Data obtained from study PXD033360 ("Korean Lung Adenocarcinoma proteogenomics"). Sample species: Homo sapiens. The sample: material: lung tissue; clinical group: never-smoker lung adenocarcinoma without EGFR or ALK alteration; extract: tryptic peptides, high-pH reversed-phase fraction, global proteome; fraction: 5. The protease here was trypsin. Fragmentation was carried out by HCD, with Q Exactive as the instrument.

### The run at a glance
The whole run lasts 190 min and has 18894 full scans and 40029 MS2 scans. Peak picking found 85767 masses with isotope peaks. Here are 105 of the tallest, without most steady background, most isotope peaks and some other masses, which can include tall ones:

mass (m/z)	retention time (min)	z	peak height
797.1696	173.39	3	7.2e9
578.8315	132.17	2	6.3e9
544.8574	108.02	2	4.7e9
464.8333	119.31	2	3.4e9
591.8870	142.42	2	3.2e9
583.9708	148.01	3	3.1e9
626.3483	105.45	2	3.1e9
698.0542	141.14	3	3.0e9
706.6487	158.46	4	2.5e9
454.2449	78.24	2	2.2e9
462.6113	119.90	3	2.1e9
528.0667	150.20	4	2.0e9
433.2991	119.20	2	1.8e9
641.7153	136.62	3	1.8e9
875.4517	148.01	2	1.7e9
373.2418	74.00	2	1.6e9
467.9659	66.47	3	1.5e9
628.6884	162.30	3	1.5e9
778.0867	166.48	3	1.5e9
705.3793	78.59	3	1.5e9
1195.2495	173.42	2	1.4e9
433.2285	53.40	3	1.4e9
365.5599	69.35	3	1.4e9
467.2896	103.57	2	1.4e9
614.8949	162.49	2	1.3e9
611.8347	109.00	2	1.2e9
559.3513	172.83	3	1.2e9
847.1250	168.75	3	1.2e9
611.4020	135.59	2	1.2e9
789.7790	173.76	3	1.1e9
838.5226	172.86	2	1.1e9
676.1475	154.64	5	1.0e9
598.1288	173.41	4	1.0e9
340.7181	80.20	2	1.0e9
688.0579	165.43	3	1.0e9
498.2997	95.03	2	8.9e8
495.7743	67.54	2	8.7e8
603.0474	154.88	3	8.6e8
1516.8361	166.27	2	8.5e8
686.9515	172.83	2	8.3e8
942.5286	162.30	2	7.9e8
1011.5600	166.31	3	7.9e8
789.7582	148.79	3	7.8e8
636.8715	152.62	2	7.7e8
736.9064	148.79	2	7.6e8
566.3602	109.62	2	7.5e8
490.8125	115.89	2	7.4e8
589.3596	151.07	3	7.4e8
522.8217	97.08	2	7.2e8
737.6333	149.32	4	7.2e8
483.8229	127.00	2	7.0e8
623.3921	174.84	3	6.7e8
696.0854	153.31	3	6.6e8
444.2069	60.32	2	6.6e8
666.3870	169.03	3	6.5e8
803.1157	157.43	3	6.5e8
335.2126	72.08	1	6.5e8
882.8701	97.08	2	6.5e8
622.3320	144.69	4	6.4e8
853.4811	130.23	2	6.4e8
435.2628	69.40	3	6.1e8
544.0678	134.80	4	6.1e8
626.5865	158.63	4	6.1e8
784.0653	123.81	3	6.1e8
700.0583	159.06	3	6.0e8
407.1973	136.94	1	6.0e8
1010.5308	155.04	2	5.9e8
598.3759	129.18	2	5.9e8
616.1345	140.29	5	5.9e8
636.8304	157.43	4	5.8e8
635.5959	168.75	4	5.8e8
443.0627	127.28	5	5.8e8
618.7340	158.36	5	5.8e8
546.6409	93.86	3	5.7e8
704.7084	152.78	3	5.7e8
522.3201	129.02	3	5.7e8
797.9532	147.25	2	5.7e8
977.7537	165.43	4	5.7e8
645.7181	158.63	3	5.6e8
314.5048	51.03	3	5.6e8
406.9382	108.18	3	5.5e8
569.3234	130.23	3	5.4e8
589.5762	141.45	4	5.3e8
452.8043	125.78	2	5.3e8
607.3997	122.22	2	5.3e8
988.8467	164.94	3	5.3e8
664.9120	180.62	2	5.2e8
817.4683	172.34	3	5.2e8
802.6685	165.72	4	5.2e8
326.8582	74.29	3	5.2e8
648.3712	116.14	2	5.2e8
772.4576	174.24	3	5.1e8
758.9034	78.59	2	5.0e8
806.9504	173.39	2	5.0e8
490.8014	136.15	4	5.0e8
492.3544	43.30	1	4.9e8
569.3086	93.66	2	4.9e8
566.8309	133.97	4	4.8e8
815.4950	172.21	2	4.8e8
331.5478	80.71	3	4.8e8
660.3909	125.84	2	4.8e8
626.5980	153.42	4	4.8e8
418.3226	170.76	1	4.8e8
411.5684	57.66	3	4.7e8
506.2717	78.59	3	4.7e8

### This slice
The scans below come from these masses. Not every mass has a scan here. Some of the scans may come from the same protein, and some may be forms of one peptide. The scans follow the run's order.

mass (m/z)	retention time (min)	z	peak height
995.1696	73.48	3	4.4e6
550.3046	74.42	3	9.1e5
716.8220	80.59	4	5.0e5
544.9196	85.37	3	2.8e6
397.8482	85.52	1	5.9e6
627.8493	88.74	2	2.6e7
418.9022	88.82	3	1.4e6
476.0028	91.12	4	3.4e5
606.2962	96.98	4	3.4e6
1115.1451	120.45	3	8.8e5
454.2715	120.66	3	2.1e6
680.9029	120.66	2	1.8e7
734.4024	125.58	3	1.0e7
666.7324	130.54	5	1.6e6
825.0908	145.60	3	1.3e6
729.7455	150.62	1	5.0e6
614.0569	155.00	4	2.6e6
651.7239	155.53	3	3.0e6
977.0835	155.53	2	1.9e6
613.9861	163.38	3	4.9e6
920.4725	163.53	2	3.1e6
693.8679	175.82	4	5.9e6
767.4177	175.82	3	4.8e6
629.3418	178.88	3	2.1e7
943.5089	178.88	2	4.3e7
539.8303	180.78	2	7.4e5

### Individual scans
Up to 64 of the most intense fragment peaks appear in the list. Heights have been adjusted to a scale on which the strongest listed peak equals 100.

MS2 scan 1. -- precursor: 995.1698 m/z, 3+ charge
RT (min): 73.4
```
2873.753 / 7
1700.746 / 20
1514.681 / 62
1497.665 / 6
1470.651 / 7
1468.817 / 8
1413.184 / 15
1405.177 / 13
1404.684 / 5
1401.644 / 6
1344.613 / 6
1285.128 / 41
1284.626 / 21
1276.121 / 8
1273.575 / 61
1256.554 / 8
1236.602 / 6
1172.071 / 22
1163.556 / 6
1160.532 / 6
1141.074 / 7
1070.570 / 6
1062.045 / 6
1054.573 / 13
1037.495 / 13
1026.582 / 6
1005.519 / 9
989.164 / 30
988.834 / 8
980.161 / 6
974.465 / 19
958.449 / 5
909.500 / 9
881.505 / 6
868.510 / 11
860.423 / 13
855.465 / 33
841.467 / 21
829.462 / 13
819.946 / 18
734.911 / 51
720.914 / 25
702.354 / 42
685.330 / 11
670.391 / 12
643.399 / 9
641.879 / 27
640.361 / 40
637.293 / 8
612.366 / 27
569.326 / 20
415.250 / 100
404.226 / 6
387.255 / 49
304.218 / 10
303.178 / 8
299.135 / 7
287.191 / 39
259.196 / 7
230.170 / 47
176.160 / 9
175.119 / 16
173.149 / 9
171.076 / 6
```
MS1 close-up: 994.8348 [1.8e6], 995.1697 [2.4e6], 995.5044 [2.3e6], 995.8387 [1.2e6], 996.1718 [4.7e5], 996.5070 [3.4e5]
Assignment: unknown

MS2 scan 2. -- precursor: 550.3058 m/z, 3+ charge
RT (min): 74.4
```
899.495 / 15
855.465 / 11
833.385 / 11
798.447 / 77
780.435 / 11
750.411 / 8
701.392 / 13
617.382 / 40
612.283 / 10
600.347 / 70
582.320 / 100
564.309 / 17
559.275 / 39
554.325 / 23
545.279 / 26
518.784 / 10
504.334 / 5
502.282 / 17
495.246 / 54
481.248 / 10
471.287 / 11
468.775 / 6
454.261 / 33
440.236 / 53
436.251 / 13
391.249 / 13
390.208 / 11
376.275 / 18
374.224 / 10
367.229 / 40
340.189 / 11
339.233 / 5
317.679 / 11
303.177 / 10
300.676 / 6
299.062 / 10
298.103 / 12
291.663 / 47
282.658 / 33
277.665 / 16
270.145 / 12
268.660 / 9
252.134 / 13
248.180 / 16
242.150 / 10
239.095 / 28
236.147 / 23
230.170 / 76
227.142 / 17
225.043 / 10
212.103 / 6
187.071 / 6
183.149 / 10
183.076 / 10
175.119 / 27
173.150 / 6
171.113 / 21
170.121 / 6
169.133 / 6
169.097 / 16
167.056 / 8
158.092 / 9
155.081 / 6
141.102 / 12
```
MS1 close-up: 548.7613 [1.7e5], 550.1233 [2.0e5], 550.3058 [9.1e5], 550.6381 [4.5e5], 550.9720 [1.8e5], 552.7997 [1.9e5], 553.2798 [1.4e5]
Assignment: (tmt)-HSQPATPTPLQSR [99%]
Source protein: PDZ and LIM domain protein 7 (PDLIM7, Q9NR12)
Peak labels: internal-PA-CO (141.102), y1-NH3 (158.092), internal-PA (169.097), y1 (175.119), intact tag (230.170), internal-LQ (242.150), internal-PAT-H2O (252.134), internal-PAT (270.145), b3-H2O²⁺ (282.658), b3²⁺ (291.663), y5²⁺ (300.676), a1 (339.233), b4²⁺ (340.189), b1 (367.229), y3 (390.208), b2-H2O (436.251), b2 (454.261), a3 (554.325), b3-H2O (564.309), b3 (582.320), y5 (600.347), y6 (701.392), b5 (750.411), y7-H2O (780.435), y7 (798.447), y8 (899.495)

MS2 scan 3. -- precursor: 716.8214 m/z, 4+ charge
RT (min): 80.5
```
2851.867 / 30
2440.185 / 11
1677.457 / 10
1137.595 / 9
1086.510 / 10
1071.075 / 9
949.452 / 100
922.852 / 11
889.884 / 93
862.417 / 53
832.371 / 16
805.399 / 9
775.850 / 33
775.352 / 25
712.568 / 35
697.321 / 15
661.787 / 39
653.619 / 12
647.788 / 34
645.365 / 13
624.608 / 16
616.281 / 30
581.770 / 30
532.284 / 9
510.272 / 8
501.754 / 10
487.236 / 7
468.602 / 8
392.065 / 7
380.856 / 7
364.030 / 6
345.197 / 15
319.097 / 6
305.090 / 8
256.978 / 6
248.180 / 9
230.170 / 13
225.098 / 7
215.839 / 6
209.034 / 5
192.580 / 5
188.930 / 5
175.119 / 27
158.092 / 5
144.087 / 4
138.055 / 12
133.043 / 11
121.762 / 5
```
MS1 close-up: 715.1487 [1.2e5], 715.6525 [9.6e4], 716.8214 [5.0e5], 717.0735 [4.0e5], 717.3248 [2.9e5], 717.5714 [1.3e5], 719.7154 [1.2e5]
Assignment: (tmt)-DLERDSGC(cam)C(cam)VQNDHSGC(cam)IQTQR [99%]
Source protein: Inactive rhomboid protein 2 (RHBDF2, Q6PJF5)
Peak labels: imm C(cam) (133.043), y1-NH3 (158.092), y1 (175.119), internal-HS (225.098), intact tag (230.170), internal-SGC(cam) (305.090), b1 (345.197), b7²⁺ (501.754), y4 (532.284), b8²⁺ (581.770), y5 (645.365), b9²⁺ (661.787), prec-NH3⁴⁺ (712.568), b11²⁺ (775.352), b11²⁺ isotope (775.850), y6 (805.399), b12²⁺ (832.371), y7 (862.417), b13²⁺ (889.884), y8 (949.452), y9 (1086.510)

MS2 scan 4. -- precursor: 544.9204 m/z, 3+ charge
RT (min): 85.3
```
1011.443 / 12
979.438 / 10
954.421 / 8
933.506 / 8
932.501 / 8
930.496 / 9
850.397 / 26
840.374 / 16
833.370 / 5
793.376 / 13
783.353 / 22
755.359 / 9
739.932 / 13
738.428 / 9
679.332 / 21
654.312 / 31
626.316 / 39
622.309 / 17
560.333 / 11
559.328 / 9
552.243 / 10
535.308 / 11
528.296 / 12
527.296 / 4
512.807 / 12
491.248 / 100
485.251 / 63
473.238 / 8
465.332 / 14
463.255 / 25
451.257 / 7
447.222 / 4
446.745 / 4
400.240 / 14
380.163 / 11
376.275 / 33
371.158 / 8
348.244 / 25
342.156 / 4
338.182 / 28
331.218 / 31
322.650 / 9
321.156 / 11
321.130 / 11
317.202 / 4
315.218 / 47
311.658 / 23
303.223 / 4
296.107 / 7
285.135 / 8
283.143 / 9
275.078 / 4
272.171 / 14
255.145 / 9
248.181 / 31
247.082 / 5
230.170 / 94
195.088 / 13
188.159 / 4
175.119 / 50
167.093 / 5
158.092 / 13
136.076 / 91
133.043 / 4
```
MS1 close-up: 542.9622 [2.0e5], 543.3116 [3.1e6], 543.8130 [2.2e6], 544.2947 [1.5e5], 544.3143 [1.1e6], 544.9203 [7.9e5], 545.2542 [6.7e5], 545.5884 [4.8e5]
Assignment: (tmt)-TC(cam)YEGNGHFYR [99%]
Source protein: Urokinase-type plasminogen activator (PLAU, P00749)
Peak labels: imm C(cam) (133.043), imm Y (136.076), y1-NH3 (158.092), internal-GH-CO (167.093), y1 (175.119), internal-GH (195.088), intact tag (230.170), internal-HF (285.135), a1 (303.223), y4²⁺ (311.658), y2-NH3 (321.156), b1 (331.218), y2 (338.182), internal-GHF (342.156), a2 (463.255), b2-H2O (473.238), y3 (485.251), b2 (491.248), y4 (622.309), a3 (626.316), b3 (654.312), y5 (679.332), a4 (755.359), b4 (783.353), y6 (793.376), y7-NH3 (833.370), b5 (840.374), y7 (850.397), b6 (954.421), y8 (979.438), b7 (1011.443)

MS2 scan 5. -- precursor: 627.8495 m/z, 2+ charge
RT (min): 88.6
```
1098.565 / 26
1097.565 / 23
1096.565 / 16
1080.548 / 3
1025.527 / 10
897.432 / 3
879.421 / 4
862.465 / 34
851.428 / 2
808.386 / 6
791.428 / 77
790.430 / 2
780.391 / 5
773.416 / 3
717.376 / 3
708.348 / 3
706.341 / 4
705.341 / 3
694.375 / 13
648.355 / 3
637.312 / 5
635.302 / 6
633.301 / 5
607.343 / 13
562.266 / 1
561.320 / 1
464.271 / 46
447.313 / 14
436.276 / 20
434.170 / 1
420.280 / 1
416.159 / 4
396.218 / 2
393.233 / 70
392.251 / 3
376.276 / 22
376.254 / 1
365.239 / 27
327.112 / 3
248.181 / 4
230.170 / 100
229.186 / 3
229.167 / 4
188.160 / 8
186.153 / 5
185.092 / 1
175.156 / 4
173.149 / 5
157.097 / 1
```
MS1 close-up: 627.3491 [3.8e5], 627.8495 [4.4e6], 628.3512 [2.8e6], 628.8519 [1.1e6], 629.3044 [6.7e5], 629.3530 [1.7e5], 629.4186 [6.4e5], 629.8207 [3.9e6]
Assignment: (tmt)-YAPSC(cam)AK(tmt) [99%]
Source protein: PDZ and LIM domain protein 7 (PDLIM7, Q9NR12)
Peak labels: internal-PS-CO (157.097), internal-PS (185.092), intact tag (230.170), a1 (365.239), y1 (376.276), b1 (393.233), y5²⁺ (396.218), internal-APSC(cam) (416.159), a2 (436.276), y2 (447.313), b2 (464.271), b3 (561.320), y3 (607.343), b4 (648.355), y4 (694.375), y5-H2O (773.416), a5 (780.391), y5 (791.428), b5 (808.386), a6 (851.428), y6 (862.465), b6 (879.421)

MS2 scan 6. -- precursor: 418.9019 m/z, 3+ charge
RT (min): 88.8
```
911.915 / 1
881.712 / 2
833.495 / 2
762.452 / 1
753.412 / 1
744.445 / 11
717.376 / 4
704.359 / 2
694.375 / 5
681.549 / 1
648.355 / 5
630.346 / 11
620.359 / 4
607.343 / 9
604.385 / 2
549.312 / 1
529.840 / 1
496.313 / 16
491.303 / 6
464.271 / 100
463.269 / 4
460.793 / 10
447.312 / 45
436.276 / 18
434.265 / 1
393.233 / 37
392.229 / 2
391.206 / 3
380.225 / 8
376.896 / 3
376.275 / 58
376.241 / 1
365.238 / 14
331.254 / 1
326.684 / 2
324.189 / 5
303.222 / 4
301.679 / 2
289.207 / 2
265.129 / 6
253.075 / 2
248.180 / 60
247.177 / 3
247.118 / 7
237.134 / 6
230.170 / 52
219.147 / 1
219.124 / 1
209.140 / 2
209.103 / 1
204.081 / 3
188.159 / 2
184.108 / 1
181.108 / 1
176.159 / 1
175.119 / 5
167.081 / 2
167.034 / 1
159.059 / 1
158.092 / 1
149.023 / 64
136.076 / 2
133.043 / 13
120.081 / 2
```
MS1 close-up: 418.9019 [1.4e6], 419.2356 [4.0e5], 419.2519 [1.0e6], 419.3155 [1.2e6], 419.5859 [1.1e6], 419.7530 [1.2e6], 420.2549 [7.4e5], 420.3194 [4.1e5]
Same neutral mass as scan 5, in a different charge state and at about the same time. The peaks in common include that scan's b1, b2, b4, y1, y2, y3 and y4.
Assignment: (tmt)-YAPSC(cam)AK(tmt) [99%]
Source protein: PDZ and LIM domain protein 7 (PDLIM7, Q9NR12)
Peak labels: imm C(cam) (133.043), imm Y (136.076), intact tag (230.170), a1 (365.238), y1 (376.275), b1 (393.233), a2 (436.276), y2 (447.312), b2 (464.271), y3 (607.343), a4 (620.359), b4-H2O (630.346), b4 (648.355), y4 (694.375)

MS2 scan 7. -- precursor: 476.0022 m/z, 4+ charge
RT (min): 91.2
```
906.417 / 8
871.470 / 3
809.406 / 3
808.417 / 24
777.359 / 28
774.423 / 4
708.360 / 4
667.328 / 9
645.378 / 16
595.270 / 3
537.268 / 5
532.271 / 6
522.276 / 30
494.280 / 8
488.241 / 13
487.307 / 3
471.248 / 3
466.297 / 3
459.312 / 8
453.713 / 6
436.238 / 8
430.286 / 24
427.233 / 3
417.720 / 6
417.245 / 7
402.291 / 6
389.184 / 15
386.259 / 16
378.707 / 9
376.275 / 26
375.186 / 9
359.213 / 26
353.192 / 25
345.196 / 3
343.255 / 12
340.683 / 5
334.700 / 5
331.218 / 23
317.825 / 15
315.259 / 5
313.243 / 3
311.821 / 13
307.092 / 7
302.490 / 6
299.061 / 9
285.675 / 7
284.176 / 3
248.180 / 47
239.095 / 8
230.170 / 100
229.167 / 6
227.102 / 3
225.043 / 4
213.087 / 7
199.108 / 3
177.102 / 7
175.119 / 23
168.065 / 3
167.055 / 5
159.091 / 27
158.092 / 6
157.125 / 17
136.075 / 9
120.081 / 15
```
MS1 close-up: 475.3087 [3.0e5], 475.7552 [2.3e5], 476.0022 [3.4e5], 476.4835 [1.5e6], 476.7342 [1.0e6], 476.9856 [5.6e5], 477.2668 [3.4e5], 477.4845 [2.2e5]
Assignment: (tmt)-TVHTEWTQRDLER picked at isotope +1 [99%]
Source protein: Acylamino-acid-releasing enzyme (APEH, P13798)
Peak labels: y1-NH3 (158.092), imm W (159.091), y1 (175.119), intact tag (230.170), b3²⁺ (284.176), b1 (331.218), b4²⁺ (334.700), a2 (402.291), y3 (417.245), b2 (430.286), prec-H2O⁴⁺ (471.248), y4 (532.271), y10²⁺ (667.328)

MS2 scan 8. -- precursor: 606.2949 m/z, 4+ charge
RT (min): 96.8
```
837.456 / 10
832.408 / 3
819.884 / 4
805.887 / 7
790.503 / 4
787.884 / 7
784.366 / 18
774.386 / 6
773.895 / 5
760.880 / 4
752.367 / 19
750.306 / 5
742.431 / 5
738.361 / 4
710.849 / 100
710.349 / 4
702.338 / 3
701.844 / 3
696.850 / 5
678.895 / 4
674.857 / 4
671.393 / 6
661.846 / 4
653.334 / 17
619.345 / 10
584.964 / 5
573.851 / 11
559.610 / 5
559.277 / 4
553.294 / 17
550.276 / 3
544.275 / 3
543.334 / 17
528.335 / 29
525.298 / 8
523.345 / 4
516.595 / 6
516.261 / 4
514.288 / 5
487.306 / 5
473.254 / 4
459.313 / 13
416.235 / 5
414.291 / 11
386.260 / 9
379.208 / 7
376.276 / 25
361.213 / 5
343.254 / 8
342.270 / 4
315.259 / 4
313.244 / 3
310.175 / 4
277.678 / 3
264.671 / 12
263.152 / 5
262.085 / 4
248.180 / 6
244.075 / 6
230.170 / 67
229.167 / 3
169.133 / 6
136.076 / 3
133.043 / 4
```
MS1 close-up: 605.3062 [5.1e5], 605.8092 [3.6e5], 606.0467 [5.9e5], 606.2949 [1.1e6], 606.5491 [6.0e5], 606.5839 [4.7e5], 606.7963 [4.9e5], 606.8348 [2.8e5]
Assignment: (tmt)-LAEQAERYDDM(ox)ATC(cam)M(ox)K(tmt) [90%]
Source protein: 14-3-3 protein theta (YWHAQ, P27348)
Peak labels: imm C(cam) (133.043), imm Y (136.076), intact tag (230.170), a1 (315.259), b1 (343.254), y1 (376.276), b2 (414.291), y2-CH4SO (459.313), b7²⁺ (514.288), b3 (543.334), y3-CH4SO (619.345), b9²⁺ (653.334), b4 (671.393), b10-H2O²⁺ (701.844), b10-NH3²⁺ (702.338), b10²⁺ (710.849), b5 (742.431), b11²⁺ (784.366), b12²⁺ (819.884)

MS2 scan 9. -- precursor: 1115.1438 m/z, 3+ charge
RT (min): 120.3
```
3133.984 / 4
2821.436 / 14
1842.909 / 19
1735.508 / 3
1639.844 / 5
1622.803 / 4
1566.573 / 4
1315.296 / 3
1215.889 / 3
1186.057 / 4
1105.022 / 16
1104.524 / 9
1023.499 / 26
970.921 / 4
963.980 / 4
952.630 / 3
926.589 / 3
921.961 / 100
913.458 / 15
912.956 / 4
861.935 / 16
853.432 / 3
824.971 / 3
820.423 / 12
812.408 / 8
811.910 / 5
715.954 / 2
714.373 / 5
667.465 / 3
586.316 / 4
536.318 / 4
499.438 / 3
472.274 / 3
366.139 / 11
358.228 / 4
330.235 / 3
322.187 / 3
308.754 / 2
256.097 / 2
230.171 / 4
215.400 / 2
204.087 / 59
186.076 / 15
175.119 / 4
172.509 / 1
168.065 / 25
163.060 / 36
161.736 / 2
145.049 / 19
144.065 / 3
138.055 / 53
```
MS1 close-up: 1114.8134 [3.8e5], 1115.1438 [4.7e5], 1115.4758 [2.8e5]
Assignment: (tmt)-QNNGAFN(HexNAc2Hex8)ETLFR picked at isotope +1 [90%]
Source protein: Transferrin receptor protein 1 (TFRC, P02786)
Peak labels: HexNAc fragment oxonium (138.055), HexNAc fragment oxonium (144.065), HexNAc-2H2O oxonium (168.065), y1 (175.119), HexNAc-H2O oxonium (186.076), HexNAc oxonium (204.087), intact tag (230.171), y2 (322.187), a1 (330.235), b1 (358.228), HexHexNAc oxonium (366.139), b2 (472.274), y4 (536.318), b3 (586.316), b5 (714.373), Y0²⁺ (820.423), Y1²⁺ (921.961), Y2²⁺ (1023.499), b8 (1104.524), Y0 (1639.844), Y1 (1842.909)

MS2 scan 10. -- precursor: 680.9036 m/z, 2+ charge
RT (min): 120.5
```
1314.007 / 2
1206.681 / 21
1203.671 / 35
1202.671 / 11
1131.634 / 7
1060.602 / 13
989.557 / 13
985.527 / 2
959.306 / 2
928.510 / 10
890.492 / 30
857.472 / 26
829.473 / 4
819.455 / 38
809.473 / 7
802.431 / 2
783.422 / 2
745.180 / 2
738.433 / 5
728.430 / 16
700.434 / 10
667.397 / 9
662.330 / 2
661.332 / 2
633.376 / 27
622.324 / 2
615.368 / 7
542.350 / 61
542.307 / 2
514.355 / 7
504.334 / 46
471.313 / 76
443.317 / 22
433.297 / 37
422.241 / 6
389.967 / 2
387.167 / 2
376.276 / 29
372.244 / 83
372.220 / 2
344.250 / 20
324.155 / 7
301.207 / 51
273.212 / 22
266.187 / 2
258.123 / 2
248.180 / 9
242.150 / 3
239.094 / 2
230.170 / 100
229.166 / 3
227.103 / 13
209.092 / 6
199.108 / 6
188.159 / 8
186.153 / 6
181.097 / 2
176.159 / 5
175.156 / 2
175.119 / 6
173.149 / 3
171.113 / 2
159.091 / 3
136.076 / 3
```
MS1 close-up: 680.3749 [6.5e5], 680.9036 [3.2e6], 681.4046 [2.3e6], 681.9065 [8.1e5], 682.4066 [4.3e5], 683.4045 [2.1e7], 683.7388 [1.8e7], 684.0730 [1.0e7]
Assignment: (tmt)-AAVAWEAGK(tmt) [90%]
Peak labels: imm W (159.091), internal-AV (171.113), intact tag (230.170), internal-AVA (242.150), internal-AW (258.123), a1 (273.212), b1 (301.207), a2 (344.250), b2 (372.244), y1 (376.276), internal-AWE (387.167), y2 (433.297), a3 (443.317), b3 (471.313), y3 (504.334), a4 (514.355), b4 (542.350), y4-H2O (615.368), y4 (633.376), a5 (700.434), b5 (728.430), y5-NH3 (802.431), y5 (819.455), a6 (829.473), b6 (857.472), y6 (890.492), b7 (928.510), b8 (985.527), y7 (989.557), y8 (1060.602)

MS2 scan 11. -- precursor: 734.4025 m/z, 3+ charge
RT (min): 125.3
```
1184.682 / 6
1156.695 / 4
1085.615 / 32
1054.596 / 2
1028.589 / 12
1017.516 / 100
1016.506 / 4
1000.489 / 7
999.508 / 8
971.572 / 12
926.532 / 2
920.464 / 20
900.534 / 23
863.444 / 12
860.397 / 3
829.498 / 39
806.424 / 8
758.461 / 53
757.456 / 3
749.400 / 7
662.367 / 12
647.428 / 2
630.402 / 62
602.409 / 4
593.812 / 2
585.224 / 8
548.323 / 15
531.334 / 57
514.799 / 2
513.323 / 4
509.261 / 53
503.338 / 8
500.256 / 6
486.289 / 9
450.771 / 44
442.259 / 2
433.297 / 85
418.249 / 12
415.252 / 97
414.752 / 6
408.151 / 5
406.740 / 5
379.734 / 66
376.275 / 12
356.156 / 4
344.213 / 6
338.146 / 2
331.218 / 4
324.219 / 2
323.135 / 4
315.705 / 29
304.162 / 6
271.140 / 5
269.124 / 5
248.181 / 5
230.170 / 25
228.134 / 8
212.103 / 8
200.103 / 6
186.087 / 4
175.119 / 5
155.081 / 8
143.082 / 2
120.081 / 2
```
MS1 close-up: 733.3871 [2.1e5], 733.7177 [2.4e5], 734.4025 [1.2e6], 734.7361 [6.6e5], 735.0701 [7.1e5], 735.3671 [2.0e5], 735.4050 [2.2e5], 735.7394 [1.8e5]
Assignment: (tmt)-TSIVQAAAGGVPGGGSNN(deam)GK(tmt) [99%]
Source protein: PDZ and LIM domain protein 7 (PDLIM7, Q9NR12)
Peak labels: internal-AA (143.082), internal-PG (155.081), internal-AGG (186.087), internal-QA (200.103), internal-PGG (212.103), internal-VQ (228.134), intact tag (230.170), internal-PGGG (269.124), internal-QAA (271.140), b1 (331.218), internal-PGGGS (356.156), y1 (376.275), b2 (418.249), y2 (433.297), y9-H2O²⁺ (500.256), a3 (503.338), y9²⁺ (509.261), b3-H2O (513.323), b3 (531.334), y3 (548.323), a4 (602.409), b4 (630.402), y4 (662.367), y5 (749.400), b5 (758.461), y6 (806.424), b6 (829.498), y7 (863.444), b7 (900.534), y8 (920.464), b8 (971.572), y9-H2O (999.508), y9-NH3 (1000.489), y9 (1017.516), b9 (1028.589), b10 (1085.615), a11 (1156.695), b11 (1184.682)

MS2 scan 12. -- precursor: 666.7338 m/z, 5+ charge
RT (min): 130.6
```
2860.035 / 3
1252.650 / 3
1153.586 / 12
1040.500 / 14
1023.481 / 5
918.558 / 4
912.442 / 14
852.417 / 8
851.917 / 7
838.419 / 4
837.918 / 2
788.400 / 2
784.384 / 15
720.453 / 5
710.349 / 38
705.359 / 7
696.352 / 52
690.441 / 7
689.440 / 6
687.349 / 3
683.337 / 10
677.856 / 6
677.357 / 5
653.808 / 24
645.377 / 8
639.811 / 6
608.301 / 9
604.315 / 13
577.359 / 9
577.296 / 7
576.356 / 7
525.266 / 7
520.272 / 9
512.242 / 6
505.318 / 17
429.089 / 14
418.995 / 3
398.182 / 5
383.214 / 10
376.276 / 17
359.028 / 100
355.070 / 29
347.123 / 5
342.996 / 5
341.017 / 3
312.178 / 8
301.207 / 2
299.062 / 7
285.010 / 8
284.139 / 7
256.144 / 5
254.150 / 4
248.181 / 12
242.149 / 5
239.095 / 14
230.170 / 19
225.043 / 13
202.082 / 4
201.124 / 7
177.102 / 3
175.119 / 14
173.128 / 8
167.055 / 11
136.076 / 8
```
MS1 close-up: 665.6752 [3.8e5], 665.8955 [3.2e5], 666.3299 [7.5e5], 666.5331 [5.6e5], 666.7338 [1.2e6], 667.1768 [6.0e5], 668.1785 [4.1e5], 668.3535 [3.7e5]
Assignment: (tmt)-ASTDTMGRPC(cam)LPWNSATVLQQTYHAHR picked at isotope +2 [98%]
Source protein: Urokinase-type plasminogen activator (PLAU, P00749)
Peak labels: imm Y (136.076), y1 (175.119), intact tag (230.170), b1 (301.207), y2 (312.178), y3 (383.214), internal-PWN (398.182), y8-NH3²⁺ (512.242), y4 (520.272), b8²⁺ (525.266), y9²⁺ (577.296), b4 (604.315), b10²⁺ (653.808), y11²⁺ (677.357), y11²⁺ isotope (677.856), y5 (683.337), b5-H2O (687.349), b5 (705.359), b11²⁺ (710.349), y6 (784.384), b13²⁺ (851.917), b13²⁺ isotope (852.417), y7 (912.442), y8-NH3 (1023.481), y8 (1040.500), y9 (1153.586), y10 (1252.650)

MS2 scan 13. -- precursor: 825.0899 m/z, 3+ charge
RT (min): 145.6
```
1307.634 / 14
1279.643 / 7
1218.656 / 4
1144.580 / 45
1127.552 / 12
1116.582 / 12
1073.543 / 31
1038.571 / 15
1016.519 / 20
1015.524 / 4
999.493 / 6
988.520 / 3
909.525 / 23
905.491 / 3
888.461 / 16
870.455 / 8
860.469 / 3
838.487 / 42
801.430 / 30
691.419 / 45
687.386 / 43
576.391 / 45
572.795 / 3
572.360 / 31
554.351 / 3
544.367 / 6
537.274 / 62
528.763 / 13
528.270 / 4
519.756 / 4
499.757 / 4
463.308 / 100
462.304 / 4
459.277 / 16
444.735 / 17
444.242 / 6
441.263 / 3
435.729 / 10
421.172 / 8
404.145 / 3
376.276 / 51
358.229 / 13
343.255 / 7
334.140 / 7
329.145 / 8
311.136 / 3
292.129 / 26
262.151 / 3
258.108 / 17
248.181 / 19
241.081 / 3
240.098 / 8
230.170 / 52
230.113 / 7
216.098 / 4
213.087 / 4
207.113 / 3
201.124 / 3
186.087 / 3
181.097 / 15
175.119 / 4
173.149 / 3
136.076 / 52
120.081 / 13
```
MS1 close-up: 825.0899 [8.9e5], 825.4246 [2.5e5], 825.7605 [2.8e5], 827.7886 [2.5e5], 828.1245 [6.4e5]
Assignment: (tmt)-QTIDNSQGAYQEAFDISK(tmt) [99%]
Source protein: 14-3-3 protein theta (YWHAQ, P27348)
Peak labels: imm F (120.081), imm Y (136.076), internal-QG (186.087), internal-IS (201.124), internal-SQ (216.098), internal-QE-CO (230.113), intact tag (230.170), internal-QE-H2O (240.098), internal-QE (258.108), internal-YQ (292.129), internal-QEA-H2O (311.136), internal-QEA (329.145), internal-AFD (334.140), b1 (358.229), y1 (376.276), internal-YQE (421.172), b2-H2O (441.263), b2 (459.277), y2 (463.308), a3 (544.367), b3-H2O (554.351), b3 (572.360), y3 (576.391), b4 (687.386), y4 (691.419), b5 (801.430), y5 (838.487), a6 (860.469), b6-H2O (870.455), b6 (888.461), y6 (909.525), a7 (988.520), b7-NH3 (999.493), b7 (1016.519), y7 (1038.571), b8 (1073.543), a9 (1116.582), b9-NH3 (1127.552), b9 (1144.580), a10 (1279.643), b10 (1307.634)

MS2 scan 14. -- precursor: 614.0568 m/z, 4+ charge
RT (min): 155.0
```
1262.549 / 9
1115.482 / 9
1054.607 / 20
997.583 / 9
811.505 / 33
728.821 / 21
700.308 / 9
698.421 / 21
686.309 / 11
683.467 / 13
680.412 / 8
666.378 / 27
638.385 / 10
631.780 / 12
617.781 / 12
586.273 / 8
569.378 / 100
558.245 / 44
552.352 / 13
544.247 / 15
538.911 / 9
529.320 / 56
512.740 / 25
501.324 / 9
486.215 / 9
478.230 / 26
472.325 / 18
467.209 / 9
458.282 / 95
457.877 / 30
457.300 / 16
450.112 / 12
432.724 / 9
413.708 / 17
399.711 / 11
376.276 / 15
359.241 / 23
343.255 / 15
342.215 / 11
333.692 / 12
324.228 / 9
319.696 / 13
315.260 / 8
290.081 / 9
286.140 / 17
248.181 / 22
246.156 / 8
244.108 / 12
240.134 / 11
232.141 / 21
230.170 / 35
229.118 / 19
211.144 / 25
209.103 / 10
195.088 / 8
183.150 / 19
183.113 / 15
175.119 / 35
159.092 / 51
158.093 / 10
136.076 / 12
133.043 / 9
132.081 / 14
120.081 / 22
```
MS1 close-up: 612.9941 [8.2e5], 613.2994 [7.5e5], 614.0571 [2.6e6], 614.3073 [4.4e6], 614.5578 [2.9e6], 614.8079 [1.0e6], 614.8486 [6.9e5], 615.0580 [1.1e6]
Assignment: (tmt)-LDAHC(cam)EC(cam)FHGWLEPLLAR [99%]
Source protein: Polypeptide N-acetylgalactosaminyltransferase 6 (GALNT6, Q8NCL4)
Peak labels: imm F (120.081), imm C(cam) (133.043), y1-NH3 (158.093), imm W (159.092), y1 (175.119), internal-PL-CO (183.150), internal-HG (195.088), internal-AH (209.103), internal-PL (211.144), intact tag (230.170), internal-GW (244.108), y2 (246.156), internal-C(cam)E (290.081), a1 (315.260), internal-PLL (324.228), b4²⁺ (333.692), y3-NH3 (342.215), b1 (343.255), y3 (359.241), b5²⁺ (413.708), internal-C(cam)EC(cam) (450.112), b2 (458.282), b9³⁺ (467.209), y4 (472.325), b6²⁺ (478.230), b10³⁺ (486.215), a3 (501.324), b3 (529.320), y5-NH3 (552.352), b7²⁺ (558.245), y5 (569.378), b8²⁺ (631.780), a4 (638.385), b4 (666.378), y6-H2O (680.412), y6 (698.421), b9²⁺ (700.308), b10²⁺ (728.821), y7 (811.505), y8 (997.583), y9 (1054.607), b7 (1115.482), b8 (1262.549)

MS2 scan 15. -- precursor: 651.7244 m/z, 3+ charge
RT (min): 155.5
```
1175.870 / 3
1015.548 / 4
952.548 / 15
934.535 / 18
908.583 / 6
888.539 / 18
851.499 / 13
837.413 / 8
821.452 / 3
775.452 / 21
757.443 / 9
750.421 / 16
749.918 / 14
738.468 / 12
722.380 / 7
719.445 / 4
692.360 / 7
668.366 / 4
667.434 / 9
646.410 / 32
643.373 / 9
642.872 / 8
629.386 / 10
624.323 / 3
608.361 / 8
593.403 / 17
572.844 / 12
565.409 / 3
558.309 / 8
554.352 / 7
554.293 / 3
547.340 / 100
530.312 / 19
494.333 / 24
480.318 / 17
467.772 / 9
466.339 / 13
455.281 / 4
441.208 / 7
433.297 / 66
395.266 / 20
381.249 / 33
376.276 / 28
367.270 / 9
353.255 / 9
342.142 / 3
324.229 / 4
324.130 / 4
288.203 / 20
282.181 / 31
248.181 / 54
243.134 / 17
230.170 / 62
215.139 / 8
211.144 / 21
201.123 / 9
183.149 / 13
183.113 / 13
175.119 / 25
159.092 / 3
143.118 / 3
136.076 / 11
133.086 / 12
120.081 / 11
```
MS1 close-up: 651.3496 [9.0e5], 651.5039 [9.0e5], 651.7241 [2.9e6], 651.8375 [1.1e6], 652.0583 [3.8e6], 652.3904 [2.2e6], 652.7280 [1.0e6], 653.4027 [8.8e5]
Assignment: LPLAVVGSNTIIEVNGK(tmt) [99%]
Source protein: Septin-7 (SEPTIN7, Q16181)
Peak labels: a2 (183.149), b2 (211.144), internal-TI (215.139), intact tag (230.170), internal-IE (243.134), internal-PLA (282.181), b3 (324.229), a4 (367.270), y1 (376.276), internal-PLAV (381.249), b4 (395.266), y2 (433.297), a5 (466.339), internal-PLAVV (480.318), b5 (494.333), y3-NH3 (530.312), y3 (547.340), a6 (565.409), b6 (593.403), y4-NH3 (629.386), y10-H2O²⁺ (643.373), y4 (646.410), b8-H2O (719.445), y5-H2O (757.443), y5 (775.452), b9 (851.499), y6 (888.539), b10-H2O (934.535), b10 (952.548)

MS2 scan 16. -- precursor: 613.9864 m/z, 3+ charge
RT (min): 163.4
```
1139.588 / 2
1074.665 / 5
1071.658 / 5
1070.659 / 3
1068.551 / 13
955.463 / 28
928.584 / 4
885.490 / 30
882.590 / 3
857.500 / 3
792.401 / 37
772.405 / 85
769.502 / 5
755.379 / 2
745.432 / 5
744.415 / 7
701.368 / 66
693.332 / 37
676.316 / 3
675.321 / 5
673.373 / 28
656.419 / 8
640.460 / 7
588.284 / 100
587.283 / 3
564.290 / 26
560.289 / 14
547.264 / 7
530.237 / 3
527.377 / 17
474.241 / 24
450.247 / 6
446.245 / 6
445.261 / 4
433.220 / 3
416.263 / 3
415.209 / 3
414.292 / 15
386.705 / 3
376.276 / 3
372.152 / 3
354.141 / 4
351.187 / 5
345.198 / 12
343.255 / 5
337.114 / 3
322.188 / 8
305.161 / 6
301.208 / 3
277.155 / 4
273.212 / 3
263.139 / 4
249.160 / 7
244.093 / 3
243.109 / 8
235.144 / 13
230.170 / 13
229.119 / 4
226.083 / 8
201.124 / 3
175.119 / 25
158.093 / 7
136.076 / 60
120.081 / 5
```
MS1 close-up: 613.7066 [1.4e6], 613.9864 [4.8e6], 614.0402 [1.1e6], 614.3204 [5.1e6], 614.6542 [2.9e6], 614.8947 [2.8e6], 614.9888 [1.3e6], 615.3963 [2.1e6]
Assignment: (tmt)-DENLALYVENQFR [99%]
Source protein: Transferrin receptor protein 1 (TFRC, P02786)
Peak labels: imm F (120.081), imm Y (136.076), y1-NH3 (158.093), y1 (175.119), internal-VE-CO (201.124), internal-EN-H2O (226.083), internal-VE (229.119), intact tag (230.170), internal-YV-CO (235.144), internal-NQ (243.109), internal-EN (244.093), internal-LY-CO (249.160), internal-YV (263.139), internal-LY (277.155), y2-NH3 (305.161), y2 (322.188), b1 (345.198), internal-ENQ-H2O (354.141), internal-ENQ (372.152), y3-NH3 (433.220), a2 (446.245), y3 (450.247), b2 (474.241), y4-NH3 (547.264), a3 (560.289), y4 (564.290), b3 (588.284), a4 (673.373), y5-H2O (675.321), y5 (693.332), b4 (701.368), a5 (744.415), b5-NH3 (755.379), b5 (772.405), y6 (792.401), a6 (857.500), b6 (885.490), y7 (955.463), y8 (1068.551), y9 (1139.588)
Likely also present: (tmt)-ALIEILATR/2 at m/z 614.89, with b2 (414.292), b3 (527.377), b4 (656.419), b5 (769.502), b6 (882.590), y8 (928.584)

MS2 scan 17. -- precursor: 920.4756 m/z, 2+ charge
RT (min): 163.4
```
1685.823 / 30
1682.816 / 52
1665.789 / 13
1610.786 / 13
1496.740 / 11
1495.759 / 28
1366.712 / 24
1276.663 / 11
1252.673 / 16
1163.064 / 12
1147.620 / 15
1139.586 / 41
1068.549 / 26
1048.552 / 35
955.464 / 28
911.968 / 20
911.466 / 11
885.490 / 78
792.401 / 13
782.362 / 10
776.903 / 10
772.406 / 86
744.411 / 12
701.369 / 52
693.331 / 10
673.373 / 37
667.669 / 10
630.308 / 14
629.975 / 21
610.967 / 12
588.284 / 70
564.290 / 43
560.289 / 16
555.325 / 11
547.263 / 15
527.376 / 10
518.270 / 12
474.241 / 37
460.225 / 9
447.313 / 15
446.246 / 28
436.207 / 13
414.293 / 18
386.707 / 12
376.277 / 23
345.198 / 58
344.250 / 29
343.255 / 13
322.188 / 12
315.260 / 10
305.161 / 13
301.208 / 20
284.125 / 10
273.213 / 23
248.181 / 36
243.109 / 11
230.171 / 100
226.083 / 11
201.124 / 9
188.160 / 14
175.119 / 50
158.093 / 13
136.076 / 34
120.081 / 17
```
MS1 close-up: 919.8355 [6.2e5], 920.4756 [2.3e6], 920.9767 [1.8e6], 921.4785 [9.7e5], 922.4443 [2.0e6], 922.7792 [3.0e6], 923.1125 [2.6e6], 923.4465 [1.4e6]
The same neutral mass as scan 16, in a different charge state and at about the same time. Shared peaks include scan 16's y1, y2, y4, y5, y6, y7, y8 and y9.
Assignment: (tmt)-DENLALYVENQFR [99%]
Source protein: Transferrin receptor protein 1 (TFRC, P02786)
Peak labels: imm F (120.081), imm Y (136.076), y1-NH3 (158.093), y1 (175.119), intact tag (230.171), internal-NQ (243.109), y2-NH3 (305.161), y2 (322.188), b1 (345.198), a2 (446.246), b2 (474.241), y4-NH3 (547.263), a3 (560.289), y4 (564.290), b3 (588.284), a4 (673.373), y5 (693.331), b4 (701.369), a5 (744.411), b5 (772.406), y6 (792.401), b6 (885.490), prec-H2O²⁺ (911.466), prec-NH3²⁺ (911.968), y7 (955.464), b7 (1048.552), y8 (1068.549), y9 (1139.586), b8 (1147.620), y10 (1252.673), b9 (1276.663), y11 (1366.712), y12 (1495.759)

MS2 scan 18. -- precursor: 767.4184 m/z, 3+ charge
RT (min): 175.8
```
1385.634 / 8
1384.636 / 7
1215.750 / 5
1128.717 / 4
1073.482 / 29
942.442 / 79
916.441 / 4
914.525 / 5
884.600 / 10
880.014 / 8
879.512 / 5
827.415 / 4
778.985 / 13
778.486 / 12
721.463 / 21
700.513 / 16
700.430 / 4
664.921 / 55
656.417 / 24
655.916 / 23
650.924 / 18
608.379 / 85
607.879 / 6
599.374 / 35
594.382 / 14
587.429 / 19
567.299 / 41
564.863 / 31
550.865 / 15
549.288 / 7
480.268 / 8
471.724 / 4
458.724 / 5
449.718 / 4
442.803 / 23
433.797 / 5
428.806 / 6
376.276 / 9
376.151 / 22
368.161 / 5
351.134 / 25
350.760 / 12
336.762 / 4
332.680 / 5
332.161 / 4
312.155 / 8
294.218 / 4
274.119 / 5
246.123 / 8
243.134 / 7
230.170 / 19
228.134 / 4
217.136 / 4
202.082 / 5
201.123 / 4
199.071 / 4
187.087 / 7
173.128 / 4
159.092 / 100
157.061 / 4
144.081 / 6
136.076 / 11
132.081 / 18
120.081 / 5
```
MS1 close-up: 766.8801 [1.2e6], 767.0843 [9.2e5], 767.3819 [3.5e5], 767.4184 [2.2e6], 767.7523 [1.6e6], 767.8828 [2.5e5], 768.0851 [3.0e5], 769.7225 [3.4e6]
Assignment: (tmt)-K(tmt)LPSPFSLLNSDSSWY picked at isotope +1 [99%]
Source protein: Rhophilin-2 (RHPN2, Q8IUC4)
Peak labels: imm F (120.081), imm Y (136.076), imm W (159.092), internal-SL-CO (173.128), internal-SL (201.123), internal-NS (202.082), internal-LN (228.134), intact tag (230.170), internal-SW-CO (246.123), internal-SW (274.119), b1²⁺ (294.218), internal-SPF (332.161), b2²⁺ (350.760), y2 (368.161), b4-H2O²⁺ (433.797), b4²⁺ (442.803), b6²⁺ (564.863), b1 (587.429), b7-H2O²⁺ (599.374), b7²⁺ (608.379), b8-H2O²⁺ (655.916), b8-H2O²⁺ isotope (656.417), b8²⁺ (664.921), b2 (700.513), b9²⁺ (721.463), b10²⁺ (778.486), b10²⁺ isotope (778.985), b12²⁺ (879.512), b12²⁺ isotope (880.014), b4 (884.600), b13-NH3²⁺ (914.525), b6 (1128.717), b7 (1215.750)

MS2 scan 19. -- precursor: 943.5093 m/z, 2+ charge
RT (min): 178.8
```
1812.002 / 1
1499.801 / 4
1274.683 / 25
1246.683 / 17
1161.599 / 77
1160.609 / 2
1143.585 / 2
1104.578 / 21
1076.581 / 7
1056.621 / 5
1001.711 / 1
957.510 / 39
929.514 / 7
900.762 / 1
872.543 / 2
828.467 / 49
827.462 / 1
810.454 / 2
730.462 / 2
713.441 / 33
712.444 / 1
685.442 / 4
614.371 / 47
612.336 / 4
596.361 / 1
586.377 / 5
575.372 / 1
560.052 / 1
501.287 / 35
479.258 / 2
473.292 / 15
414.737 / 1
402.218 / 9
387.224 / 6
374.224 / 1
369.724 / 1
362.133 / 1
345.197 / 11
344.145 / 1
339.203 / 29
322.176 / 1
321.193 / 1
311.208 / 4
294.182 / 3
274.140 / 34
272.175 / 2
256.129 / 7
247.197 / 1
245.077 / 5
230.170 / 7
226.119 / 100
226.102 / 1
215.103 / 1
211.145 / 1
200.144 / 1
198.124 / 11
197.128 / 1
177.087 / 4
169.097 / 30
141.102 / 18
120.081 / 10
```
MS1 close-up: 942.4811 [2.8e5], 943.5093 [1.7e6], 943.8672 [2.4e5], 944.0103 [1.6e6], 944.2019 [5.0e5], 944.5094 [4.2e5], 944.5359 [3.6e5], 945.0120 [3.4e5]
Assignment: (tmt)-DGVLVDEFGLPQIPAS [99%]
Source protein: Charged multivesicular body protein 5 (CHMP5, Q9NZZ3)
Peak labels: imm F (120.081), internal-PA-CO (141.102), internal-PA (169.097), y2 (177.087), internal-PQ-CO (198.124), internal-LP (211.145), internal-VD (215.103), internal-PQ (226.119), intact tag (230.170), internal-DE (245.077), y3-H2O (256.129), y3 (274.140), internal-LPQ (339.203), internal-VDE (344.145), b1 (345.197), a2 (374.224), y4 (387.224), b2 (402.218), a3 (473.292), b3 (501.287), a4 (586.377), b4-H2O (596.361), y6 (612.336), b4 (614.371), a5 (685.442), b5 (713.441), b6-H2O (810.454), b6 (828.467), y9 (929.514), b7 (957.510), a8 (1076.581), b8 (1104.578), b9-H2O (1143.585), b9 (1161.599), a10 (1246.683), b10 (1274.683), b12 (1499.801)

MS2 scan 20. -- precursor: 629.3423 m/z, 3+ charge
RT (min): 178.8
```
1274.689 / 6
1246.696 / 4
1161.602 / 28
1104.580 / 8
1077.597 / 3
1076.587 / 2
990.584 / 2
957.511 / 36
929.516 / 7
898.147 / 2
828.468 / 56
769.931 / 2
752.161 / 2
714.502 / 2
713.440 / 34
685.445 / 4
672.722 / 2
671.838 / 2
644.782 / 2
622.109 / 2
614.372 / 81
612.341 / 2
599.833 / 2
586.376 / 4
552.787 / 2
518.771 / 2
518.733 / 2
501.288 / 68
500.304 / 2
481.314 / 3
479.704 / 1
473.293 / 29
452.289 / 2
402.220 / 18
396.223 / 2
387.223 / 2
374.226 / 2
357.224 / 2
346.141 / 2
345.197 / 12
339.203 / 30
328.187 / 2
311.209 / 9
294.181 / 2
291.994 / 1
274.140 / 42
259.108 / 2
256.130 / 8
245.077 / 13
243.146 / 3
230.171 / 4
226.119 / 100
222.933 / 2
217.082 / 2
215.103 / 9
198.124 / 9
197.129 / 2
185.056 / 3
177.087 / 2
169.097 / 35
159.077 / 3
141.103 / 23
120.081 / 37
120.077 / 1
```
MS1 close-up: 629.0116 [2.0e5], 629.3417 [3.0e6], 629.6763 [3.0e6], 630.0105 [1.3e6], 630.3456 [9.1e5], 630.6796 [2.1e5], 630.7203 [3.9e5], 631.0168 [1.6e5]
Same neutral mass as scan 19, in a different charge state and at about the same time. Recurring here: that scan's b8, b9, b10, y2, y3, y4, y6 and y9.
Assignment: (tmt)-DGVLVDEFGLPQIPAS [99%]
Source protein: Charged multivesicular body protein 5 (CHMP5, Q9NZZ3)
Peak labels: imm F (120.081), internal-PA-CO (141.103), y2-H2O (159.077), internal-PA (169.097), y2 (177.087), internal-PQ-CO (198.124), internal-VD (215.103), internal-DE-CO (217.082), internal-PQ (226.119), intact tag (230.171), internal-DE (245.077), y3-H2O (256.130), y3 (274.140), internal-LVD (328.187), internal-LPQ (339.203), b1 (345.197), a2 (374.226), y4 (387.223), internal-GLPQ (396.223), b2 (402.220), internal-LPQI (452.289), a3 (473.293), b3 (501.288), a4 (586.376), y6 (612.341), b4 (614.372), a5 (685.445), b5 (713.440), b6 (828.468), y9 (929.516), b7 (957.511), a8 (1076.587), b8 (1104.580), b9 (1161.602), a10 (1246.696), b10 (1274.689)

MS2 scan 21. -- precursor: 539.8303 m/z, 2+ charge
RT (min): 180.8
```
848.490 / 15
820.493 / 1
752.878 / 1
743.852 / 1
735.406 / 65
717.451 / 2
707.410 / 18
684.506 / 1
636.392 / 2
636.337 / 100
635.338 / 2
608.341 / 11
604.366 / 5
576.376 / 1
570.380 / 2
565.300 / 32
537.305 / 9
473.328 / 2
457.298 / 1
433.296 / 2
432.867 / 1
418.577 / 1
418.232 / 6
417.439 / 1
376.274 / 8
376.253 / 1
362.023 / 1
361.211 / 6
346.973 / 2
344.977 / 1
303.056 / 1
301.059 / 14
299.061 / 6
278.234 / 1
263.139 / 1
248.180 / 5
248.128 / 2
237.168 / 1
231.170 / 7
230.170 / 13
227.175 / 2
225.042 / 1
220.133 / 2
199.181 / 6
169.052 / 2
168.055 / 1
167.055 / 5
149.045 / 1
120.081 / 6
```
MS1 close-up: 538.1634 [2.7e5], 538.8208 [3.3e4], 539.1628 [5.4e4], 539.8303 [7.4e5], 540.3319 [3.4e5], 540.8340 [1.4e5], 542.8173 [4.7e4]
Assignment: (tmt)-MGFAVLLV [98%]
Source protein: Acylamino-acid-releasing enzyme (APEH, P13798)
Peak labels: imm F (120.081), internal-LL-CO (199.181), internal-LL (227.175), intact tag (230.170), y2 (231.170), b1 (361.211), b2 (418.232), a3 (537.305), b3 (565.300), a4 (608.341), b4 (636.337), a5 (707.410), b5 (735.406), a6 (820.493), b6 (848.490)

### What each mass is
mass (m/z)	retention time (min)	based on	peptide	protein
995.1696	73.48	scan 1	not assigned	-
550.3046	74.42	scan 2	(tmt)-HSQPATPTPLQSR	PDLIM7
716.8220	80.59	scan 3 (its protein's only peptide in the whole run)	(tmt)-DLERDSGC(cam)C(cam)VQNDHSGC(cam)IQTQR	RHBDF2 (rests on one peptide)
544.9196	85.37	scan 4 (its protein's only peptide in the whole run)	(tmt)-TC(cam)YEGNGHFYR	PLAU (rests on one peptide)
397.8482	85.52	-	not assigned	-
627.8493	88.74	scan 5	(tmt)-YAPSC(cam)AK(tmt)	PDLIM7
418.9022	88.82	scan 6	(tmt)-YAPSC(cam)AK(tmt)	PDLIM7
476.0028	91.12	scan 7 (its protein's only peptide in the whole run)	(tmt)-TVHTEWTQRDLER picked at isotope +1	APEH (rests on one peptide)
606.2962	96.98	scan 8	(tmt)-LAEQAERYDDM(ox)ATC(cam)M(ox)K(tmt)	YWHAQ
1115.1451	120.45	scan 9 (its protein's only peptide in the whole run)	(tmt)-QNNGAFN(HexNAc2Hex8)ETLFR picked at isotope +1	TFRC (rests on one peptide)
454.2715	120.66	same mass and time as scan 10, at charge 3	(tmt)-AAVAWEAGK(tmt)	-
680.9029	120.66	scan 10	(tmt)-AAVAWEAGK(tmt)	-
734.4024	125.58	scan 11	(tmt)-TSIVQAAAGGVPGGGSNN(deam)GK(tmt)	PDLIM7
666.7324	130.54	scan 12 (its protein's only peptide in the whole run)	(tmt)-ASTDTMGRPC(cam)LPWNSATVLQQTYHAHR picked at isotope +2	PLAU (rests on one peptide)
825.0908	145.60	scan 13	(tmt)-QTIDNSQGAYQEAFDISK(tmt)	YWHAQ
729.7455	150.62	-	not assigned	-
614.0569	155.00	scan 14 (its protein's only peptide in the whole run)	(tmt)-LDAHC(cam)EC(cam)FHGWLEPLLAR	GALNT6 (rests on one peptide)
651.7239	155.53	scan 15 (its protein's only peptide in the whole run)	LPLAVVGSNTIIEVNGK(tmt)	SEPTIN7 (rests on one peptide)
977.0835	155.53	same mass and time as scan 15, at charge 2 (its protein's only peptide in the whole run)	LPLAVVGSNTIIEVNGK(tmt)	SEPTIN7 (rests on one peptide)
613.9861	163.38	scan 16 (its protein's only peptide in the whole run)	(tmt)-DENLALYVENQFR	TFRC (rests on one peptide)
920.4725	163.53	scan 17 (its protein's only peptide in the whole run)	(tmt)-DENLALYVENQFR	TFRC (rests on one peptide)
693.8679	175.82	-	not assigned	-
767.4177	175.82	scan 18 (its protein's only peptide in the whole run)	(tmt)-K(tmt)LPSPFSLLNSDSSWY picked at isotope +1	RHPN2 (rests on one peptide)
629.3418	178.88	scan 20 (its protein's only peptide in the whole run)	(tmt)-DGVLVDEFGLPQIPAS	CHMP5 (rests on one peptide)
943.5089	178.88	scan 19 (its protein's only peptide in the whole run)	(tmt)-DGVLVDEFGLPQIPAS	CHMP5 (rests on one peptide)
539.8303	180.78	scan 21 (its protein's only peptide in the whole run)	(tmt)-MGFAVLLV	APEH (rests on one peptide)

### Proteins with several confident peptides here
- Scans 2, 5, 6 and 11: 3 peptides of PDZ and LIM domain protein 7 (PDLIM7, Q9NR12). These scans cover residues 246-278 and 337-343 of its 457 residues.
- Scans 4 and 12: 2 peptides of Urokinase-type plasminogen activator (PLAU, P00749). These scans cover residues 69-79 and 82-108 of its 431 residues.
- Scans 7 and 21: 2 peptides of Acylamino-acid-releasing enzyme (APEH, P13798). These scans cover residues 45-57 and 528-535 of its 732 residues.
- Scans 8 and 13: 2 peptides of 14-3-3 protein theta (YWHAQ, P27348). These scans cover residues 12-27 and 140-157 of its 245 residues.
- Scans 9, 16 and 17: 2 peptides of Transferrin receptor protein 1 (TFRC, P02786). These scans cover residues 162-174 and 721-732 of its 760 residues.